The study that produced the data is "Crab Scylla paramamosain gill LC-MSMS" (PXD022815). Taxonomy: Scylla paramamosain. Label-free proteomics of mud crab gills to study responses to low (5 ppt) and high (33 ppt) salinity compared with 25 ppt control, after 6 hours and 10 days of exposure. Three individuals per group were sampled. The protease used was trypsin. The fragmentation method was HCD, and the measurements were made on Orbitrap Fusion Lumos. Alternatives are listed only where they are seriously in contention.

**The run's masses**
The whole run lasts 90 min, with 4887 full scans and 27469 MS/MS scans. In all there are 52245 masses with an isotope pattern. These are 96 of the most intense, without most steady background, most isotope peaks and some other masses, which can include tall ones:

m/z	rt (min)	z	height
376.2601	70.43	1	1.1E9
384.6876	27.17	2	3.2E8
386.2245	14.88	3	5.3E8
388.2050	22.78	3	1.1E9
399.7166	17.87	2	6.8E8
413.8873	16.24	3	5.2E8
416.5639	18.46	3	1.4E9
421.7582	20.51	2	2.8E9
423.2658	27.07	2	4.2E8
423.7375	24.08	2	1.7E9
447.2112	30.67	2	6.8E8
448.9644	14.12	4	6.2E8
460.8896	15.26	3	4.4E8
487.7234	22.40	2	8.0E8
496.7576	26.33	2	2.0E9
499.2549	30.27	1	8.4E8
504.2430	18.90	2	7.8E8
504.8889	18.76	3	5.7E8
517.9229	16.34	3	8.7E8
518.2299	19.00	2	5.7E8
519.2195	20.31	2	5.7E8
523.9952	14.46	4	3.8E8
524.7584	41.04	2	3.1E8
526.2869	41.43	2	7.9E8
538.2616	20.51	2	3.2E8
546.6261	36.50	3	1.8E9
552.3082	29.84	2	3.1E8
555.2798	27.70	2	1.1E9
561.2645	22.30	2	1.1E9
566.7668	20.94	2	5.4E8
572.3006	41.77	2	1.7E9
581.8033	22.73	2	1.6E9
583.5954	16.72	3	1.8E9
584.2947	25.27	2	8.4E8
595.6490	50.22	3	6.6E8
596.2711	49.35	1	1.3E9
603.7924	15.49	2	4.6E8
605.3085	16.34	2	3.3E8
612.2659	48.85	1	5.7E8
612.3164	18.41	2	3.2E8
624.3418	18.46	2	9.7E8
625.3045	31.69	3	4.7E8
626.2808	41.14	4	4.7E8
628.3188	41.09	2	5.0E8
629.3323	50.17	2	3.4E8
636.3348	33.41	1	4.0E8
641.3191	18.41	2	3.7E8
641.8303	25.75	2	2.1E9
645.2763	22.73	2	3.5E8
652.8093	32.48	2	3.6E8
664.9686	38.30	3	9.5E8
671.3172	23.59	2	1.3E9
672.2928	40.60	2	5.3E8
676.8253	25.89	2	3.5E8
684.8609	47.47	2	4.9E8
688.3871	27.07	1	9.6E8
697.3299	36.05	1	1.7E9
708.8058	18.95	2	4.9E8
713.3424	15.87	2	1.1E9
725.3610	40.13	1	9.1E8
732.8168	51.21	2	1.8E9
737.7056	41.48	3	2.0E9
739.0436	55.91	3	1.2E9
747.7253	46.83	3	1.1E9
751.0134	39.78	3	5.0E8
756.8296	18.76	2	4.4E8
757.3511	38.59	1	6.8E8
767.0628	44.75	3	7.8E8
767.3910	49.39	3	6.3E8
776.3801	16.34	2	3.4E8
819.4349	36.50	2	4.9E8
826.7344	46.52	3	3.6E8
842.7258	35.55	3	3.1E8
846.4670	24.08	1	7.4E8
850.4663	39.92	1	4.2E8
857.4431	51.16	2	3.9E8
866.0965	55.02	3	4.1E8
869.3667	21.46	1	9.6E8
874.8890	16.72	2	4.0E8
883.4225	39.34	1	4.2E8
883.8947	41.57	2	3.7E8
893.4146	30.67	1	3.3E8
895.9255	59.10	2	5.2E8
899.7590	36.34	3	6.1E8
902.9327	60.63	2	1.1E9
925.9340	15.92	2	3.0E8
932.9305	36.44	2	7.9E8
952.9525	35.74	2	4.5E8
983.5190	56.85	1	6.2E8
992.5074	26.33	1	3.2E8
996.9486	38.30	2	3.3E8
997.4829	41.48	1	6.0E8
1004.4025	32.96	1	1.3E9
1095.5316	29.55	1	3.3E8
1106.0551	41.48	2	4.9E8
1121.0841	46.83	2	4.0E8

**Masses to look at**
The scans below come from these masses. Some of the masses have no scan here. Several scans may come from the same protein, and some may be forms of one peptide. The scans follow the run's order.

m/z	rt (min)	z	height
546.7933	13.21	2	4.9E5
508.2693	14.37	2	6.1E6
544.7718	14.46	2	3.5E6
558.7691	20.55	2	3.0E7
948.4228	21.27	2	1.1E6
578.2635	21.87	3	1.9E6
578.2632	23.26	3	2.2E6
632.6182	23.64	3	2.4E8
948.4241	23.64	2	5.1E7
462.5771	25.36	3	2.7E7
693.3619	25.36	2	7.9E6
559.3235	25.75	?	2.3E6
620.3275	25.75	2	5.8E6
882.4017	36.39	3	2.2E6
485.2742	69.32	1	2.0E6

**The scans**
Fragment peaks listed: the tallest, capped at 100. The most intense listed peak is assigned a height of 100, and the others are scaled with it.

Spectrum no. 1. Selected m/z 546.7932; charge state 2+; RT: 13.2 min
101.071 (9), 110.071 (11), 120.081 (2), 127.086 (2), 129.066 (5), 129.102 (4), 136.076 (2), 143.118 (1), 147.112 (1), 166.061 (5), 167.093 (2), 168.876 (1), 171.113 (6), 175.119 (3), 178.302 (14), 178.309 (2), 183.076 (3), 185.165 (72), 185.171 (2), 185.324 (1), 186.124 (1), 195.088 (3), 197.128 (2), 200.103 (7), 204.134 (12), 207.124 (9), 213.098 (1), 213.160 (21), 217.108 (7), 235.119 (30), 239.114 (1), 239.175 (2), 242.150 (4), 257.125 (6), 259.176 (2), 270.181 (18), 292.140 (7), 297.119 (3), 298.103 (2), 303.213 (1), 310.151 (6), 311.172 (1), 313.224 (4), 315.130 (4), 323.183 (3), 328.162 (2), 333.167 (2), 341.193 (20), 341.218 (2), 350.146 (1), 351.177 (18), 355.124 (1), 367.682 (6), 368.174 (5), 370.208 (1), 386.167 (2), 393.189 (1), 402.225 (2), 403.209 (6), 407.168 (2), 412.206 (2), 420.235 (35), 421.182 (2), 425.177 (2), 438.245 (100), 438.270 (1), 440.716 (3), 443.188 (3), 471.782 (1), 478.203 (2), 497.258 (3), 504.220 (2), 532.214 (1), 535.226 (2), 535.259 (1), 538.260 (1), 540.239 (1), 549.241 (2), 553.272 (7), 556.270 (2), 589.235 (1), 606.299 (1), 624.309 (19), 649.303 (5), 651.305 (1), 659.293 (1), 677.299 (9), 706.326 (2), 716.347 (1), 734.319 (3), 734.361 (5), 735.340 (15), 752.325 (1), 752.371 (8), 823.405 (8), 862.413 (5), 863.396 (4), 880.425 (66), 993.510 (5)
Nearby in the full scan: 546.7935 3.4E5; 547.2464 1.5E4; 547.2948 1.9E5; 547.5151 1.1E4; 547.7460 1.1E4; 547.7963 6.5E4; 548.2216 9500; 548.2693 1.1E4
Suggested sequence: VLGAQADPHGK
Chance of being right: 0.99
Source protein: Tyrosinase copper-binding domain-containing protein (O3P69_004988, A0AAW0UDF1)
Ions assigned:
438.245 → y(4)
185.165 → a(2)
880.425 → y(9)
420.235 → y(4)-H2O
235.119 → int(PH)
213.160 → b(2)
341.193 → y(3)
624.309 → y(6)
270.181 → b(3)
735.340 → y(7)-NH3
204.134 → y(2)
110.071 → imm(H)
101.071 → imm(Q)
207.124 → int(PH-CO)
823.405 → y(8)
752.371 → y(7)
553.272 → y(5)
292.140 → int(PHG)
200.103 → int(AQ)
257.125 → int(GAQ)
367.682 → y(7)-H2O²⁺
171.113 → int(LG)
993.510 → y(10)
368.174 → y(7)-NH3²⁺
734.361 → y(7)-H2O
862.413 → y(9)-H2O
129.066 → int(GA)
863.396 → y(9)-NH3
242.150 → int(LGA)
315.130 → int(QAD)
129.102 → y(1)-H2O
313.224 → a(4)
440.716 → y(9)²⁺
497.258 → y(10)²⁺
323.183 → y(3)-H2O
195.088 → int(HG)
328.162 → int(GAQA)
341.218 → b(4)
167.093 → int(HG-CO)
412.206 → y(8)²⁺
386.167 → int(AQAD)
421.182 → int(ADPH)
407.168 → int(DPHG)
186.124 → y(2)-H2O
370.208 → int(LGAQ)
350.146 → int(DPH)
535.259 → y(5)-H2O
143.118 → int(LG-CO)
606.299 → y(6)-H2O
147.112 → y(1)

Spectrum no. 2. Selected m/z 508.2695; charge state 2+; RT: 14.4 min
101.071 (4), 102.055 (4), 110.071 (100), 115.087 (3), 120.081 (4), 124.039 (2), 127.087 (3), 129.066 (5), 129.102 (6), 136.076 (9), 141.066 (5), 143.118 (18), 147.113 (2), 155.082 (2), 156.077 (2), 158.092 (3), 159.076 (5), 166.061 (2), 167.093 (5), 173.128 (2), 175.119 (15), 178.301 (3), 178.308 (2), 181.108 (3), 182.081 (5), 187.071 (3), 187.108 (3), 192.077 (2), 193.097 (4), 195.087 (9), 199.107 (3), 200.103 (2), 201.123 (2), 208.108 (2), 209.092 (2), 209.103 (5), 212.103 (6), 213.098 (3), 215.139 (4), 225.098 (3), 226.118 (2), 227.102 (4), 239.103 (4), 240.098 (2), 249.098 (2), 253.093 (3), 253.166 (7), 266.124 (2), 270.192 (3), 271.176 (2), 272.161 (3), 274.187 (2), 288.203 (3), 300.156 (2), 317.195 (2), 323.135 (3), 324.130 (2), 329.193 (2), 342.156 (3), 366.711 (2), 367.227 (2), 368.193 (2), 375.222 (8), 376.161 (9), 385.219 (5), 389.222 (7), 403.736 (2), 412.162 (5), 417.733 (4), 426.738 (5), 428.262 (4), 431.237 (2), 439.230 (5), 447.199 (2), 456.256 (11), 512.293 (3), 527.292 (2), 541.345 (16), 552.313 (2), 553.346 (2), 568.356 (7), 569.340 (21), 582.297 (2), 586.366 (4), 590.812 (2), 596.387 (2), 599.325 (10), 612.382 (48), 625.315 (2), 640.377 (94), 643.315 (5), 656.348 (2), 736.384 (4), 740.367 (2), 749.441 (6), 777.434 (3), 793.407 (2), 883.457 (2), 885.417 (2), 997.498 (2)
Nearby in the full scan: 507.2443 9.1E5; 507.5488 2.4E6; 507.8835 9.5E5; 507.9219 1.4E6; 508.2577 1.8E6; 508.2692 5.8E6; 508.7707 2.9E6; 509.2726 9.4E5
Suggested sequence: IRDAIAHGY
Chance of being right: 0.99
Source protein: Tyrosinase copper-binding domain-containing protein (O3P69_004988, A0AAW0UDF1)
Ions assigned:
110.071 → imm(H)
640.377 → b(6)
612.382 → a(6)
569.340 → b(5)
541.345 → a(5)
456.256 → b(4)
136.076 → imm(Y)
376.161 → y(3)
195.087 → int(HG)
253.166 → b(2)-NH3
389.222 → b(7)²⁺
749.441 → a(7)
385.219 → b(3)
159.076 → int(DA-CO)
167.093 → int(HG-CO)
209.103 → int(AH)
182.081 → y(1)
439.230 → b(4)-NH3
417.733 → b(8)²⁺
239.103 → y(2)
428.262 → a(4)
181.108 → int(AH-CO)
187.071 → int(DA)
270.192 → b(2)
777.434 → b(7)
368.193 → b(3)-NH3
300.156 → int(DAI)
447.199 → y(4)
885.417 → y(8)-NH3
552.313 → b(5)-NH3
266.124 → int(AHG)

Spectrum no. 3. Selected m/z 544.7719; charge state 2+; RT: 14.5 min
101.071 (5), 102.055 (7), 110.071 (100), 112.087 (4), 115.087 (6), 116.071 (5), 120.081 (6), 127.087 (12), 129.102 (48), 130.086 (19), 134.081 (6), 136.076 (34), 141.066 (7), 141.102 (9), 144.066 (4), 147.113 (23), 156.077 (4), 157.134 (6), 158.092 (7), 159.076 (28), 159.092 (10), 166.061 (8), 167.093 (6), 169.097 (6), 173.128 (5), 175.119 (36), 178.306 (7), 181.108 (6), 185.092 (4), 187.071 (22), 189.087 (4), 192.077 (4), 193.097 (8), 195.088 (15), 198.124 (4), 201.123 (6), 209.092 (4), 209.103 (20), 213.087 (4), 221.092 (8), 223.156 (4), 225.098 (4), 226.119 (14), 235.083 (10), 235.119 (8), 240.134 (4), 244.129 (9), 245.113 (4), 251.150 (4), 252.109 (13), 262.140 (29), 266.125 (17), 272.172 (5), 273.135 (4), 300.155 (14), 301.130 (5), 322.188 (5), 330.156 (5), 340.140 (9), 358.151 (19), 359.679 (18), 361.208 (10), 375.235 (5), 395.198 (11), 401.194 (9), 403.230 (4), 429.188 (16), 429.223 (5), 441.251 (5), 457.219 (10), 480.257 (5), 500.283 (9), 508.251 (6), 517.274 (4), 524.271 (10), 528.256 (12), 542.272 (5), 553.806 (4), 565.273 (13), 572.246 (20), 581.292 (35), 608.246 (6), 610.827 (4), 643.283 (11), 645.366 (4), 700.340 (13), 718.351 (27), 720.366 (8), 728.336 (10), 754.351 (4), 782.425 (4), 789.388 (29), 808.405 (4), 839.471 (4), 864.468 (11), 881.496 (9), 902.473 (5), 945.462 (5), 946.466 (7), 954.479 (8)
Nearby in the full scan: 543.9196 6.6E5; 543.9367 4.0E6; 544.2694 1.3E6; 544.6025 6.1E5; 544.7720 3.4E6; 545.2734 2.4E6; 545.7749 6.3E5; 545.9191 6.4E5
Suggested sequence: DAIAHGYVDK
Chance of being right: 0.99
Source protein: Tyrosinase copper-binding domain-containing protein (O3P69_004988, A0AAW0UDF1)
Ions assigned:
110.071 → imm(H)
129.102 → y(1)-H2O
581.292 → y(5)
136.076 → imm(Y)
789.388 → y(7)
262.140 → y(2)
159.076 → a(2)
718.351 → y(6)
147.113 → y(1)
187.071 → b(2)
209.103 → int(AH)
358.151 → int(HGY)
130.086 → y(1)-NH3
359.679 → y(6)²⁺
266.125 → int(AHG)
429.188 → int(AHGY)
195.088 → int(HG)
300.155 → b(3)
700.340 → y(6)-H2O
565.273 → b(6)
395.198 → y(7)²⁺
728.336 → b(7)
361.208 → y(3)
524.271 → y(4)
457.219 → int(HGYV)
244.129 → y(2)-H2O
221.092 → int(GY)
193.097 → int(GY-CO)
167.093 → int(HG-CO)
508.251 → b(5)
181.108 → int(AH-CO)
480.257 → a(5)
322.188 → int(IAH)
902.473 → y(8)
245.113 → y(2)-NH3

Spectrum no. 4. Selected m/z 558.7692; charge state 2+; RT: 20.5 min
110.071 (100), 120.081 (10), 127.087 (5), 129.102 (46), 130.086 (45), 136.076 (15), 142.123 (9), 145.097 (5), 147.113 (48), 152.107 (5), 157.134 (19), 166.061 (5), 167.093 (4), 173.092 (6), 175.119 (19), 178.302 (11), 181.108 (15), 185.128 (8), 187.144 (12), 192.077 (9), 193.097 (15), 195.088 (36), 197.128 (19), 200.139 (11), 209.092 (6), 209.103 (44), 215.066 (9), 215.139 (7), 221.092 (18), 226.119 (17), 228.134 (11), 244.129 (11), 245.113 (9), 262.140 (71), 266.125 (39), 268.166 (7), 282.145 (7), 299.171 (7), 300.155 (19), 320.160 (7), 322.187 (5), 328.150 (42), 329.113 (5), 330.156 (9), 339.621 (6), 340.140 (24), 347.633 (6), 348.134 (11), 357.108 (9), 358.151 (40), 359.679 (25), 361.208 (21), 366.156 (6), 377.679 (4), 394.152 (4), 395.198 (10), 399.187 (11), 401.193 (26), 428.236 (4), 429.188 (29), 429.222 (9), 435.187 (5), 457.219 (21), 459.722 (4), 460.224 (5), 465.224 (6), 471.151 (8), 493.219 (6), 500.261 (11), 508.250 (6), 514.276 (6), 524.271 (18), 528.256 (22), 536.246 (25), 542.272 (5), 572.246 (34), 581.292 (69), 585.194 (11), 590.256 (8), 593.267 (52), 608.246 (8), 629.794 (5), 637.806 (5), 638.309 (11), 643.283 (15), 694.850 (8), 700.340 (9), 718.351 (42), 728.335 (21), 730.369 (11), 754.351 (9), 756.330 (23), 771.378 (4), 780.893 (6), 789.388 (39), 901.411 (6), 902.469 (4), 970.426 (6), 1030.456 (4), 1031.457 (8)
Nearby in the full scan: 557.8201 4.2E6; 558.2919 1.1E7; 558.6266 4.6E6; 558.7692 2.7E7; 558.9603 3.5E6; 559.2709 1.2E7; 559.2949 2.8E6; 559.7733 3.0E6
Against scan 3, this peptide measures about 27.99 Da heavier. The peaks in common include that scan's y(3), y(4), y(5), y(6), y(6)²⁺, y(7), y(7)²⁺ and y(8). Shifted by that mass: that scan's b(2) to 215.066, b(3) to 328.150, b(5) to 536.246, b(6) to 593.267, b(7) to 756.330.
Suggested sequence: (+27.99)-DAIAHGYVDK
Chance of being right: 0.90
Source protein: Tyrosinase copper-binding domain-containing protein (O3P69_004988, A0AAW0UDF1)
Ions assigned:
110.071 → imm(H)
262.140 → y(2)
581.292 → y(5)
593.267 → b(6)
147.113 → y(1)
129.102 → y(1)-H2O
130.086 → y(1)-NH3
209.103 → int(AH)
328.150 → b(3)
718.351 → y(6)
358.151 → int(HGY)
266.125 → int(AHG)
789.388 → y(7)
195.088 → int(HG)
429.188 → int(AHGY)
359.679 → y(6)²⁺
536.246 → b(5)
756.330 → b(7)
457.219 → int(HGYV)
728.335 → a(7)
361.208 → y(3)
300.155 → a(3)
157.134 → int(AI-CO)
221.092 → int(GY)
524.271 → y(4)
181.108 → int(AH-CO)
136.076 → imm(Y)
193.097 → int(GY-CO)
399.187 → b(4)
244.129 → y(2)-H2O
395.198 → y(7)²⁺
215.066 → b(2)
245.113 → y(2)-NH3
700.340 → y(6)-H2O
185.128 → int(AI)
282.145 → y(5)-H2O²⁺
320.160 → int(GYV)
508.250 → a(5)
970.426 → b(9)
435.187 → int(GYVD)
322.187 → int(IAH)
771.378 → y(7)-H2O
167.093 → int(HG-CO)
902.469 → y(8)

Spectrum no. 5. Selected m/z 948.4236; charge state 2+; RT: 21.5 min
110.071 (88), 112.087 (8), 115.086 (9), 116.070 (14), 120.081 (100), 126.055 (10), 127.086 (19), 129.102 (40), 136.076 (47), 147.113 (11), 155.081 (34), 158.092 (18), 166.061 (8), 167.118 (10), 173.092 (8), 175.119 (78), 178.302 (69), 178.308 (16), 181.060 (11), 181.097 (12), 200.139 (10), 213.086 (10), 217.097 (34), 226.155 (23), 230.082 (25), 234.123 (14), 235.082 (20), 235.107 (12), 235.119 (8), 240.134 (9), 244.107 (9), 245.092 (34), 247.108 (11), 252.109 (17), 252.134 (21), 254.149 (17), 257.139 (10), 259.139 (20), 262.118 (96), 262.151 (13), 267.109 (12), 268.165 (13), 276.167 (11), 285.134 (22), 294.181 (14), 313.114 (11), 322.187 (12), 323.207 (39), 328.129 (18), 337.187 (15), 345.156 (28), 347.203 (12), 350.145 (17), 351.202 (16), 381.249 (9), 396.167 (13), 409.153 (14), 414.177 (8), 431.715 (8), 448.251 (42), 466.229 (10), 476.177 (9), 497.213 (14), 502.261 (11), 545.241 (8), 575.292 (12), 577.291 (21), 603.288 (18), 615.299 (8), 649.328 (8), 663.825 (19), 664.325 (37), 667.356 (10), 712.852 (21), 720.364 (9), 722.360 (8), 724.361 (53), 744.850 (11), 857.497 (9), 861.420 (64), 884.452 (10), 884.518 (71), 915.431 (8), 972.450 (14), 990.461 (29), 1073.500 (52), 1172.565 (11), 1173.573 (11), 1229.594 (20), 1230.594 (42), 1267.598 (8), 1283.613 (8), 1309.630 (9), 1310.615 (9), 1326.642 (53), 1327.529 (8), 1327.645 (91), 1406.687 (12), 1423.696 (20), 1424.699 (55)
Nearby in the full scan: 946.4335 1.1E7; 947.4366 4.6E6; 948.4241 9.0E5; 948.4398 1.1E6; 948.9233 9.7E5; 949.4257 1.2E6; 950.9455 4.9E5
Suggested sequence: FNM(+15.99)PPGVM(+15.99)EHFETATR
Chance of being right: 0.99
Source protein: Tyrosinase copper-binding domain-containing protein (O3P69_004988, A0AAW0UDF1)
Ions assigned:
120.081 → imm(F)
262.118 → b(2)
110.071 → imm(H)
175.119 → y(1)
861.420 → y(7)
1326.642 → y(12)-CH4SO
724.361 → y(6)
1073.500 → y(9)-CH4SO
448.251 → y(4)
245.092 → b(2)-NH3
990.461 → y(8)
345.156 → b(3)-CH4SO
577.291 → y(5)
252.134 → int(PPG)
1229.594 → y(11)-CH4SO
259.139 → y(2)-NH3
1423.696 → y(13)-CH4SO
158.092 → y(1)-NH3
254.149 → int(PGV)
351.202 → int(PPGV)
234.123 → a(2)
972.450 → y(8)-H2O
409.153 → b(3)
396.167 → int(EHF-H2O)
347.203 → y(3)
276.167 → y(2)
1173.573 → y(10)-CH4SO isotope
1172.565 → y(10)-CH4SO
244.107 → b(2)-H2O
414.177 → int(EHF)
112.087 → imm(R-NH3)

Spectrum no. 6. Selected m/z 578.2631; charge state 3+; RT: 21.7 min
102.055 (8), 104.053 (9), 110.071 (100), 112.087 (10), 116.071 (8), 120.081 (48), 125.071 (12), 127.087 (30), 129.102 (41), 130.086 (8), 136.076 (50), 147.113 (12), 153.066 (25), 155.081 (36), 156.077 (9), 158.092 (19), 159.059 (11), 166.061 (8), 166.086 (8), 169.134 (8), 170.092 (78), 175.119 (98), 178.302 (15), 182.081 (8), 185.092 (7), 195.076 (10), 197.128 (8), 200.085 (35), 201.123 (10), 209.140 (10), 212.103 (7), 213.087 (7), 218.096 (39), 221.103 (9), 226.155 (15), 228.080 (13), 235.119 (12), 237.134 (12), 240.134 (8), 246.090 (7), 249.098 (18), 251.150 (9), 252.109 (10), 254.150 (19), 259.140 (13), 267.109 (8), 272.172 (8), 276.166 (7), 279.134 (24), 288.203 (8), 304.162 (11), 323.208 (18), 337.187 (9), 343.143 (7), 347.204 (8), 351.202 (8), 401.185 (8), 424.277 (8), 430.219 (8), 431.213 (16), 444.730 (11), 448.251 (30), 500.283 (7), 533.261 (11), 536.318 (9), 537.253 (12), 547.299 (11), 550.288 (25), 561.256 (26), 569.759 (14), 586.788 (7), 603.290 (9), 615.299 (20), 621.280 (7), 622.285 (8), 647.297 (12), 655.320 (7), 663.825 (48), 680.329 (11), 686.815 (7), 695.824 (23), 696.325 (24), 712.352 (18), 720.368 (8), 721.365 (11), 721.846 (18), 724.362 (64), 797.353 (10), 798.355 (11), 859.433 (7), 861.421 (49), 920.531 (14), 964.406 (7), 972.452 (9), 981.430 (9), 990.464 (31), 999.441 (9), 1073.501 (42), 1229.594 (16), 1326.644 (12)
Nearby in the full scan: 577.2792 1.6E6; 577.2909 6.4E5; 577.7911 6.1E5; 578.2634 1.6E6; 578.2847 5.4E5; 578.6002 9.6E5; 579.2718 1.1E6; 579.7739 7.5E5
Compared with scan 5, this peptide measures about 163.07 Da lighter. Recurring here: that scan's y(1), y(2), y(3), y(4), y(6), y(7) and y(8). Shifted by that mass: scan 5's b(3) to 246.090 (b(2) here).
Suggested sequence: NMPP(+15.99)GVMEHFETATR
Chance of being right: 0.70
Alternatives: NMPPGVM(+15.99)EHFETATR 0.30
Source protein: Tyrosinase copper-binding domain-containing protein (O3P69_004988, A0AAW0UDF1)
Ions assigned, assuming the first:
110.071 → imm(H)
175.119 → y(1)
724.362 → y(6)
861.421 → y(7)
120.081 → imm(F)
218.096 → a(2)
990.464 → y(8)
448.251 → y(4)
561.256 → y(9)²⁺
696.325 → y(12)²⁺ isotope
695.824 → y(12)²⁺
158.092 → y(1)-NH3
431.213 → y(7)²⁺
259.140 → y(2)-NH3
228.080 → b(2)-H2O
112.087 → imm(R-NH3)
104.053 → imm(M)
972.452 → y(8)-H2O
102.055 → imm(E)
347.204 → y(3)
401.185 → int(P(+15.99)GVM)
276.166 → y(2)
343.143 → b(3)
686.815 → y(12)-H2O²⁺
246.090 → b(2)

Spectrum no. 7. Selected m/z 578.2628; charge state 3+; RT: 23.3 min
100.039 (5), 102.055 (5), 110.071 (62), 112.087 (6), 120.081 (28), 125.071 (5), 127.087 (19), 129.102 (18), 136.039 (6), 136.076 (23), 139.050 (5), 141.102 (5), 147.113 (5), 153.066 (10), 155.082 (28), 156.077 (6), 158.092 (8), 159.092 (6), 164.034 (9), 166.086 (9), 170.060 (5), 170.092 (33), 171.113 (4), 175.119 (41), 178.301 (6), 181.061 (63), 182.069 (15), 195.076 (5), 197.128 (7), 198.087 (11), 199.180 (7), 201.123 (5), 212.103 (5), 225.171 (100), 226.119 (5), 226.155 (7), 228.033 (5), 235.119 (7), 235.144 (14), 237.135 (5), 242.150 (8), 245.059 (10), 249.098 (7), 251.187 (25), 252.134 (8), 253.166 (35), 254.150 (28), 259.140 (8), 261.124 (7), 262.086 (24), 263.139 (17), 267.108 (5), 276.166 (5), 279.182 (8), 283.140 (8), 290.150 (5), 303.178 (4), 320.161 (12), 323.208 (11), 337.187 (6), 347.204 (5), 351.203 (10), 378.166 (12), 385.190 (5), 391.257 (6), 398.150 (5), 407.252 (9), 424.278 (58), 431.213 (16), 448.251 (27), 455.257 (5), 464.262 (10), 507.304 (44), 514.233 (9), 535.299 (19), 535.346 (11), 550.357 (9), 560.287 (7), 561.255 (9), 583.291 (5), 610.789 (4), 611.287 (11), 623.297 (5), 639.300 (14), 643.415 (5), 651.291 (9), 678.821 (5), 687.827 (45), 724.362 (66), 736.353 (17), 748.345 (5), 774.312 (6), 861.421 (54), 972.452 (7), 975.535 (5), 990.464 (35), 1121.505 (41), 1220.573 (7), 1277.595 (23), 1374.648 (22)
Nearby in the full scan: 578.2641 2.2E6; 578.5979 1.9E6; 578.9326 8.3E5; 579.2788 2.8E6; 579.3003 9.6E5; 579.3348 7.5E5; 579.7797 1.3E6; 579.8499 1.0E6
Against scan 5, this peptide measures about 163.07 Da lighter. Recurring here: scan 5's y(1), y(2), y(3), y(4), y(6), y(7) and y(8).
Suggested sequence: NM(+15.99)PPGVMEHFETATR
Chance of being right: 0.99
Source protein: Tyrosinase copper-binding domain-containing protein (O3P69_004988, A0AAW0UDF1)
Ions assigned:
724.362 → y(6)
110.071 → imm(H)
861.421 → y(7)
687.827 → y(12)²⁺
1121.505 → y(9)
175.119 → y(1)
990.464 → y(8)
120.081 → imm(F)
254.150 → int(PGV)
448.251 → y(4)
262.086 → b(2)
1277.595 → y(11)
1374.648 → y(12)
736.353 → y(13)²⁺
431.213 → y(7)²⁺
639.300 → y(11)²⁺
378.166 → int(FET)
198.087 → b(2)-CH4SO
611.287 → int(PPGVME)
245.059 → b(2)-NH3
351.203 → int(PPGV)
651.291 → int(PGVMEH)
514.233 → int(PGVME)
561.255 → y(9)²⁺
259.140 → y(2)-NH3
158.092 → y(1)-NH3
252.134 → int(PPG)
1220.573 → y(10)
972.452 → y(8)-H2O
112.087 → imm(R-NH3)
276.166 → y(2)
347.204 → y(3)
102.055 → imm(E)
398.150 → int(MEH)
385.190 → int(PGVM)
678.821 → y(12)-H2O²⁺
610.789 → y(10)²⁺

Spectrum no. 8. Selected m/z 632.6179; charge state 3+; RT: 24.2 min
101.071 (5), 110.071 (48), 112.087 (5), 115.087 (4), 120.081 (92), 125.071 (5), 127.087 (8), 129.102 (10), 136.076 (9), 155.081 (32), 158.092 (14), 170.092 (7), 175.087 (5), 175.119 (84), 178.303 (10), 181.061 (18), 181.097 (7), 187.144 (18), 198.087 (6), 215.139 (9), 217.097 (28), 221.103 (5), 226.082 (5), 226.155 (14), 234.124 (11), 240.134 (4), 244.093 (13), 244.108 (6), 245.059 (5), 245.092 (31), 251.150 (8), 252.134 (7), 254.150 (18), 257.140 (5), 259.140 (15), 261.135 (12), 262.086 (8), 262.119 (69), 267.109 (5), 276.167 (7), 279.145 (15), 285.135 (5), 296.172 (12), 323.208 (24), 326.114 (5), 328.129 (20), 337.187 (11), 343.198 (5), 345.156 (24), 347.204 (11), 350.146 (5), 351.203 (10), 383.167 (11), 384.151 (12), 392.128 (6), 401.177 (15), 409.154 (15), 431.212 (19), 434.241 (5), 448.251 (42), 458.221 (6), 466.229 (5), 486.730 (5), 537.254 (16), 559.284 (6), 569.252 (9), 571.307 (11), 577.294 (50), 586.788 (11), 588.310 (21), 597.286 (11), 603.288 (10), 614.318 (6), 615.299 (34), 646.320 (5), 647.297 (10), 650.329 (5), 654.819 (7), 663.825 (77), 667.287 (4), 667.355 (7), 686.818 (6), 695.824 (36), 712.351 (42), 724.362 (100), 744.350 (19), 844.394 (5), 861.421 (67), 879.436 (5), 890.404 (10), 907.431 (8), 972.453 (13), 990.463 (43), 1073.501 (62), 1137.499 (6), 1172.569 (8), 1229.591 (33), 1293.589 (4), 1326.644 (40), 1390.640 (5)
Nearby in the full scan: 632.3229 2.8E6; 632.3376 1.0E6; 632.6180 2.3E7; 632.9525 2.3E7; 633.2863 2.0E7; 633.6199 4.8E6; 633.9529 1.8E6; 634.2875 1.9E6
Same neutral mass as scan 5, in a different charge state, but 3 min later. The peaks in common include that scan's y(1), y(2), y(3), y(4), y(5), y(6), y(7) and y(8).
Suggested sequence: FNM(+15.99)PPGVM(+15.99)EHFETATR
Chance of being right: 0.99
Source protein: Tyrosinase copper-binding domain-containing protein (O3P69_004988, A0AAW0UDF1)
Ions assigned:
724.362 → y(6)
120.081 → imm(F)
175.119 → y(1)
663.825 → y(12)-CH4SO²⁺
262.119 → b(2)
861.421 → y(7)
1073.501 → y(9)-CH4SO
577.294 → y(5)
110.071 → imm(H)
990.463 → y(8)
448.251 → y(4)
712.351 → y(13)-CH4SO²⁺
1326.644 → y(12)-CH4SO
695.824 → y(12)²⁺
615.299 → y(11)-CH4SO²⁺
1229.591 → y(11)-CH4SO
155.081 → int(PG)
245.092 → b(2)-NH3
345.156 → b(3)-CH4SO
744.350 → y(13)²⁺
431.212 → y(7)²⁺
254.150 → int(PGV)
537.254 → y(9)-CH4SO²⁺
409.154 → b(3)
259.140 → y(2)-NH3
158.092 → y(1)-NH3
972.453 → y(8)-H2O
347.204 → y(3)
234.124 → a(2)
647.297 → y(11)²⁺
351.203 → int(PPGV)
569.252 → y(9)²⁺
262.086 → int(NM(+15.99))
1172.569 → y(10)-CH4SO
127.087 → int(PG-CO)
252.134 → int(PPG)
276.167 → y(2)
559.284 → y(5)-H2O
392.128 → b(3)-NH3
686.818 → y(12)-H2O²⁺
1137.499 → y(9)
244.108 → b(2)-H2O
486.730 → y(8)-H2O²⁺
285.135 → int(HF)
112.087 → imm(R-NH3)
267.109 → int(EH)
1390.640 → y(12)
257.140 → int(HF-CO)
844.394 → y(7)-NH3
667.287 → int(PGVM(+15.99)EH)
1293.589 → y(11)

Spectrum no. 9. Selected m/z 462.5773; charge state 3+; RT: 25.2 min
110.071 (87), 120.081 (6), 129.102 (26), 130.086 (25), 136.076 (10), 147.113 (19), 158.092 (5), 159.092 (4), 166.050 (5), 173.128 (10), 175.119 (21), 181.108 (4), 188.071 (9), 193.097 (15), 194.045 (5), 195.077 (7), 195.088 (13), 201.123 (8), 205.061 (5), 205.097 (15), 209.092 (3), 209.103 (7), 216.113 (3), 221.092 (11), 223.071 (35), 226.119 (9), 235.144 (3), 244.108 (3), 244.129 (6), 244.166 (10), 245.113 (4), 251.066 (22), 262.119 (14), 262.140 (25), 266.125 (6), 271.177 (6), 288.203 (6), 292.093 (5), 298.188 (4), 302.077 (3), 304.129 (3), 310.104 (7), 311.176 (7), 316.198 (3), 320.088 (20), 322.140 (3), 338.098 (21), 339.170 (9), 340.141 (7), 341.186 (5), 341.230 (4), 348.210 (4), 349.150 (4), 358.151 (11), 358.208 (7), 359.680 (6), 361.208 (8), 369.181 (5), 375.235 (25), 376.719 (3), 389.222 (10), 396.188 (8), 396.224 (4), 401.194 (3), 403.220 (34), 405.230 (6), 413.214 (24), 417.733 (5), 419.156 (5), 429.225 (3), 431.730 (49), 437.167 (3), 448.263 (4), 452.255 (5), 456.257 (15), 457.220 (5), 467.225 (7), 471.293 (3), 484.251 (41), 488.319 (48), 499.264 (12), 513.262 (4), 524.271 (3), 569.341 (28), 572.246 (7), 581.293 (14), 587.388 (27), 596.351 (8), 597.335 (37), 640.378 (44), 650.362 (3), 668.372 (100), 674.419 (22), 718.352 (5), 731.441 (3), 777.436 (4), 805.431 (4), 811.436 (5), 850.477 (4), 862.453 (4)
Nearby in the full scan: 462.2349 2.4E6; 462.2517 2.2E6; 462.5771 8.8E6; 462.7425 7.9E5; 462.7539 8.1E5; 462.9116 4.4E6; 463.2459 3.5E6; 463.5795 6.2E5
Against scan 4, this peptide measures about 269.19 Da heavier. Recurring here: that scan's y(1), y(2), y(3), y(4), y(5), y(6) and y(6)²⁺. Shifted by that mass: scan 4's b(2) to 484.251 (b(4) here), b(3) to 597.335 (b(5) here), b(4) to 668.372 (b(6) here), b(5) to 805.431 (b(7) here), b(6) to 862.453 (b(8) here).
Suggested sequence: (+27.99)-IRDAIAHGYVDK
Chance of being right: 0.85
Source protein: Tyrosinase copper-binding domain-containing protein (O3P69_004988, A0AAW0UDF1)
Ions assigned:
668.372 → b(6)
110.071 → imm(H)
431.730 → b(8)²⁺
640.378 → a(6)
484.251 → b(4)
597.335 → b(5)
403.220 → b(7)²⁺
569.341 → a(5)
129.102 → y(1)-H2O
130.086 → y(1)-NH3
262.140 → y(2)
413.214 → b(3)
147.113 → y(1)
193.097 → int(GY-CO)
456.257 → a(4)
581.293 → y(5)
195.088 → int(HG)
358.151 → int(HGY)
221.092 → int(GY)
136.076 → imm(Y)
361.208 → y(3)
396.188 → b(3)-NH3
209.103 → int(AH)
467.225 → b(4)-NH3
359.680 → y(6)²⁺
266.125 → int(AHG)
244.129 → y(2)-H2O
457.220 → int(HGYV)
718.352 → y(6)
298.188 → b(2)
862.453 → b(8)
777.436 → a(7)
245.113 → y(2)-NH3
513.262 → b(9)²⁺
181.108 → y(3)²⁺
805.431 → b(7)
524.271 → y(4)
650.362 → b(6)-H2O

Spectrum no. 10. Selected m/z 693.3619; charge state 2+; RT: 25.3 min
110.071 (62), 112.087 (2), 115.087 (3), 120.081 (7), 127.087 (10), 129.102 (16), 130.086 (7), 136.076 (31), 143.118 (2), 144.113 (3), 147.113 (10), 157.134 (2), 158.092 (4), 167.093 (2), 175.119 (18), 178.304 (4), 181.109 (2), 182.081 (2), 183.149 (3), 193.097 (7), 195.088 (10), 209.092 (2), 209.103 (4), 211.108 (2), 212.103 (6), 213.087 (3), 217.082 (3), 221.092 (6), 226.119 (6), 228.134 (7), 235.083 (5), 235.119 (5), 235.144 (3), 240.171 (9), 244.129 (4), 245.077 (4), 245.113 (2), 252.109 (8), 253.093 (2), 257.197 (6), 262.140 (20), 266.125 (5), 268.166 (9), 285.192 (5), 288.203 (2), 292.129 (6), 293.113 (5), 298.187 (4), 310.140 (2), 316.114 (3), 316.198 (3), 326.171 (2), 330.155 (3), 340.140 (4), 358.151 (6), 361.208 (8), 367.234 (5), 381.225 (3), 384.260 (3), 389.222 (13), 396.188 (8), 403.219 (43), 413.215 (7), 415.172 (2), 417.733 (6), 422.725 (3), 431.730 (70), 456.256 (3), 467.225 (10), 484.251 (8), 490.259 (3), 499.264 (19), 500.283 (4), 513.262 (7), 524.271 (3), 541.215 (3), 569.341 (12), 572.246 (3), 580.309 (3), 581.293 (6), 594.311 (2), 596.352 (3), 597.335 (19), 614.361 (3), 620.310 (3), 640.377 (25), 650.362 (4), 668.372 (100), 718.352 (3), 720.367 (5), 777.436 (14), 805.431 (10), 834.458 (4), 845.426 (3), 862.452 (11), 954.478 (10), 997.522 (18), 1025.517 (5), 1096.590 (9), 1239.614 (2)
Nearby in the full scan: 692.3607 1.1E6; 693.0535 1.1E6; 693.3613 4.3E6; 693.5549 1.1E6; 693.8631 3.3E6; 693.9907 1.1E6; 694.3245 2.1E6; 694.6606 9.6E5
The same neutral mass as scan 9, at another charge and at about the same time. Recurring here: that scan's b(8)²⁺, b(9)²⁺, y(1), y(2), y(3), y(4), y(5) and y(6).
Suggested sequence: (+27.99)-IRDAIAHGYVDK
Chance of being right: 0.85
Source protein: Tyrosinase copper-binding domain-containing protein (O3P69_004988, A0AAW0UDF1)
Ions assigned:
668.372 → b(6)
431.730 → b(8)²⁺
110.071 → imm(H)
403.219 → b(7)²⁺
136.076 → imm(Y)
640.377 → a(6)
262.140 → y(2)
597.335 → b(5)
997.522 → a(9)
129.102 → y(1)-H2O
777.436 → a(7)
569.341 → a(5)
862.452 → b(8)
195.088 → int(HG)
147.113 → y(1)
467.225 → b(4)-NH3
805.431 → b(7)
396.188 → b(3)-NH3
484.251 → b(4)
361.208 → y(3)
193.097 → int(GY-CO)
413.215 → b(3)
130.086 → y(1)-NH3
513.262 → b(9)²⁺
581.293 → y(5)
358.151 → int(HGY)
221.092 → int(GY)
1025.517 → b(9)
266.125 → int(AHG)
298.187 → b(2)
244.129 → y(2)-H2O
209.103 → int(AH)
650.362 → b(6)-H2O
834.458 → a(8)
456.256 → a(4)
524.271 → y(4)
422.725 → b(8)-H2O²⁺
580.309 → b(5)-NH3
620.310 → b(11)²⁺
718.352 → y(6)
845.426 → b(8)-NH3
112.087 → imm(R-NH3)
167.093 → int(HG-CO)
245.113 → y(2)-NH3
181.109 → int(AH-CO)
1239.614 → b(11)

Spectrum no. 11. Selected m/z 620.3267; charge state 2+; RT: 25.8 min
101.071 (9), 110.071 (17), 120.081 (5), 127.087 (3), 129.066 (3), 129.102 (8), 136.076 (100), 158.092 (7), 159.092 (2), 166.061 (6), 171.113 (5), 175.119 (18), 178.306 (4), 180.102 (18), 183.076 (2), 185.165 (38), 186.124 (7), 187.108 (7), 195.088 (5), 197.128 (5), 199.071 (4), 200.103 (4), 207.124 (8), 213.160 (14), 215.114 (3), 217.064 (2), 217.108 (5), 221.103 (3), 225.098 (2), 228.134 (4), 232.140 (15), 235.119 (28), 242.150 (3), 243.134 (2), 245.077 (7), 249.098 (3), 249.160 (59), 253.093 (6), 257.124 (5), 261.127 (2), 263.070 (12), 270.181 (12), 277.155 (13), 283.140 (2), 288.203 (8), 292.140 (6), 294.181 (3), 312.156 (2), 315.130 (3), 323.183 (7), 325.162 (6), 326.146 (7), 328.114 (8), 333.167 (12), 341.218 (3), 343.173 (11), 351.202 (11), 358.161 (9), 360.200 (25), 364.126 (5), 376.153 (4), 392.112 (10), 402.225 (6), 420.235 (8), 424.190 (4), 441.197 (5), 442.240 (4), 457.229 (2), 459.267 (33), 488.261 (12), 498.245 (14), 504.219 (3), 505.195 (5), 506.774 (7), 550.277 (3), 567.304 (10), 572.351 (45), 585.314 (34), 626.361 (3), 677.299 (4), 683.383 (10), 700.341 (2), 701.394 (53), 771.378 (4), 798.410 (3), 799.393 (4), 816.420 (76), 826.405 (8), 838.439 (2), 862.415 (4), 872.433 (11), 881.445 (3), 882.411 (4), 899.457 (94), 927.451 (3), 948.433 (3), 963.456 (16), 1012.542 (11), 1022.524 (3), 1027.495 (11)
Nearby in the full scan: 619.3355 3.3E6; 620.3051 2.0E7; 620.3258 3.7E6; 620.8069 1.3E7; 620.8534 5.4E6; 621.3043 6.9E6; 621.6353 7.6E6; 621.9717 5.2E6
Relative to scan 1, the neutral mass is about 147.07 Da heavier. The peaks in common include scan 1's b(2), b(3) and b(4). Moved by the same mass: that scan's y(1) to 294.181 (y(2) here), y(2) to 351.202 (y(3) here), y(3) to 488.261 (y(4) here), y(4) to 585.314 (y(5) here), y(5) to 700.341 (y(6) here).
Suggested sequence: VLGAQADPHGKF
Chance of being right: 0.98
Source protein: Tyrosinase copper-binding domain-containing protein (O3P69_004988, A0AAW0UDF1)
Ions assigned:
185.165 → a(2)
585.314 → y(5)
110.071 → imm(H)
213.160 → b(2)
277.155 → y(2)-NH3
270.181 → b(3)
488.261 → y(4)
872.433 → b(9)-NH3
351.202 → y(3)
1027.495 → y(10)
101.071 → imm(Q)
120.081 → imm(F)
882.411 → y(8)-NH3
771.378 → y(7)
294.181 → y(2)
341.218 → b(4)
700.341 → y(6)

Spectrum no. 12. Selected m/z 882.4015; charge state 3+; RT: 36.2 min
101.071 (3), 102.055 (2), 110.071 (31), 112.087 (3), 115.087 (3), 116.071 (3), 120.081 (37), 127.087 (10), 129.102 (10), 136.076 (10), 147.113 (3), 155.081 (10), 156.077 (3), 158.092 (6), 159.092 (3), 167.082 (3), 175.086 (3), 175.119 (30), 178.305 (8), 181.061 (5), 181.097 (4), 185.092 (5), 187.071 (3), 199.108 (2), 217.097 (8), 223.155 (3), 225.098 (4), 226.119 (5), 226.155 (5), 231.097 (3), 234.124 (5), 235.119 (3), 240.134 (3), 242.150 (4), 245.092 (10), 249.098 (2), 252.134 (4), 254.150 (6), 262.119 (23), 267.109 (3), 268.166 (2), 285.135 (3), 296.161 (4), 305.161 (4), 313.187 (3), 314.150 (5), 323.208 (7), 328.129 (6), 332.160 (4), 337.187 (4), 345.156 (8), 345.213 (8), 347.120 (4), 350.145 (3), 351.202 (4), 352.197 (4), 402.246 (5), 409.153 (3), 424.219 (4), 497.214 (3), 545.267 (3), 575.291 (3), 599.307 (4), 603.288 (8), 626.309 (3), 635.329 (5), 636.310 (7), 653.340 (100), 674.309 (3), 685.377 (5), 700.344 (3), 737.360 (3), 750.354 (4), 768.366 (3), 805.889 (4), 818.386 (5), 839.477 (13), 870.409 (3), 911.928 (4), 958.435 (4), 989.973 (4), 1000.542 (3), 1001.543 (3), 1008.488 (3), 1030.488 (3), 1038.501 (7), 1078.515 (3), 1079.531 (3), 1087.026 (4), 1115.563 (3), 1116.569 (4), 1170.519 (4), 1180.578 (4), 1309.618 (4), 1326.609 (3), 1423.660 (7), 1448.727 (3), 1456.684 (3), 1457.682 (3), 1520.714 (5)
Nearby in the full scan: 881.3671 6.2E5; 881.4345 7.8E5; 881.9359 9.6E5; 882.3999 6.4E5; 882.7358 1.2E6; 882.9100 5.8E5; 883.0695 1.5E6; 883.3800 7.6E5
Compared with scan 5, the neutral mass is about 749.35 Da heavier. The peaks in common include that scan's b(2), b(3) and y(1).
Suggested sequence: FNM(+15.99)PPGVM(+15.99)EHFETATRDPSFFR
Chance of being right: 0.90
Source protein: Tyrosinase copper-binding domain-containing protein (O3P69_004988, A0AAW0UDF1)
Ions assigned:
653.340 → y(5)
120.081 → imm(F)
110.071 → imm(H)
175.119 → y(1)
262.119 → b(2)
155.081 → int(PG)
245.092 → b(2)-NH3
127.087 → int(PG-CO)
345.156 → b(3)-CH4SO
636.310 → y(5)-NH3
254.150 → int(PGV)
158.092 → y(1)-NH3
185.092 → int(PS)
314.150 → int(PSF-H2O)
635.329 → y(5)-H2O
234.124 → a(2)
351.202 → int(PPGV)
1180.578 → y(10)-NH3
1309.618 → y(11)-NH3
252.134 → int(PPG)
332.160 → int(PSF)
805.889 → y(13)²⁺
599.307 → y(10)²⁺
305.161 → y(2)-NH3
750.354 → y(6)-H2O
737.360 → y(12)²⁺
167.082 → int(PS-H2O)
409.153 → b(3)
1457.682 → y(12)-NH3 isotope
870.409 → y(14)²⁺
285.135 → int(HF)
231.097 → int(ET)
112.087 → imm(R-NH3)
1008.488 → y(8)-NH3
267.109 → int(EH)
1079.531 → y(9)-NH3
1456.684 → y(12)-NH3
768.366 → y(6)
249.098 → int(EH-H2O)
102.055 → imm(E)

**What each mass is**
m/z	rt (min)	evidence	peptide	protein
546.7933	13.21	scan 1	VLGAQADPHGK	Tyrosinase copper-binding domain-containing protein (A0AAW0UDF1)
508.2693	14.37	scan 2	IRDAIAHGY	Tyrosinase copper-binding domain-containing protein (A0AAW0UDF1)
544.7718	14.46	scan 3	DAIAHGYVDK	Tyrosinase copper-binding domain-containing protein (A0AAW0UDF1)
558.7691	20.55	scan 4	(+27.99)-DAIAHGYVDK	Tyrosinase copper-binding domain-containing protein (A0AAW0UDF1)
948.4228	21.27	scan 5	FNM(+15.99)PPGVM(+15.99)EHFETATR	Tyrosinase copper-binding domain-containing protein (A0AAW0UDF1)
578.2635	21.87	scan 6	NMPP(+15.99)GVMEHFETATR (site uncertain)	Tyrosinase copper-binding domain-containing protein (A0AAW0UDF1)
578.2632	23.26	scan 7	NM(+15.99)PPGVMEHFETATR	Tyrosinase copper-binding domain-containing protein (A0AAW0UDF1)
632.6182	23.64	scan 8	FNM(+15.99)PPGVM(+15.99)EHFETATR	Tyrosinase copper-binding domain-containing protein (A0AAW0UDF1)
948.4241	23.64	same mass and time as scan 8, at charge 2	FNM(+15.99)PPGVM(+15.99)EHFETATR	Tyrosinase copper-binding domain-containing protein (A0AAW0UDF1)
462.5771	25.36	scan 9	(+27.99)-IRDAIAHGYVDK	Tyrosinase copper-binding domain-containing protein (A0AAW0UDF1)
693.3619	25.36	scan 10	(+27.99)-IRDAIAHGYVDK	Tyrosinase copper-binding domain-containing protein (A0AAW0UDF1)
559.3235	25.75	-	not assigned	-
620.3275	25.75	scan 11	VLGAQADPHGKF	Tyrosinase copper-binding domain-containing protein (A0AAW0UDF1)
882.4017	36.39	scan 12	FNM(+15.99)PPGVM(+15.99)EHFETATRDPSFFR	Tyrosinase copper-binding domain-containing protein (A0AAW0UDF1)
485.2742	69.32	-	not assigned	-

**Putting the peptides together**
- Scans 1, 2, 3, 4, 5, 6, 7, 8, 9, 10, 11 and 12: 8 peptides of Tyrosinase copper-binding domain-containing protein (O3P69_004988, A0AAW0UDF1). These scans cover residues 309-320 and 363-395 of its 834 residues.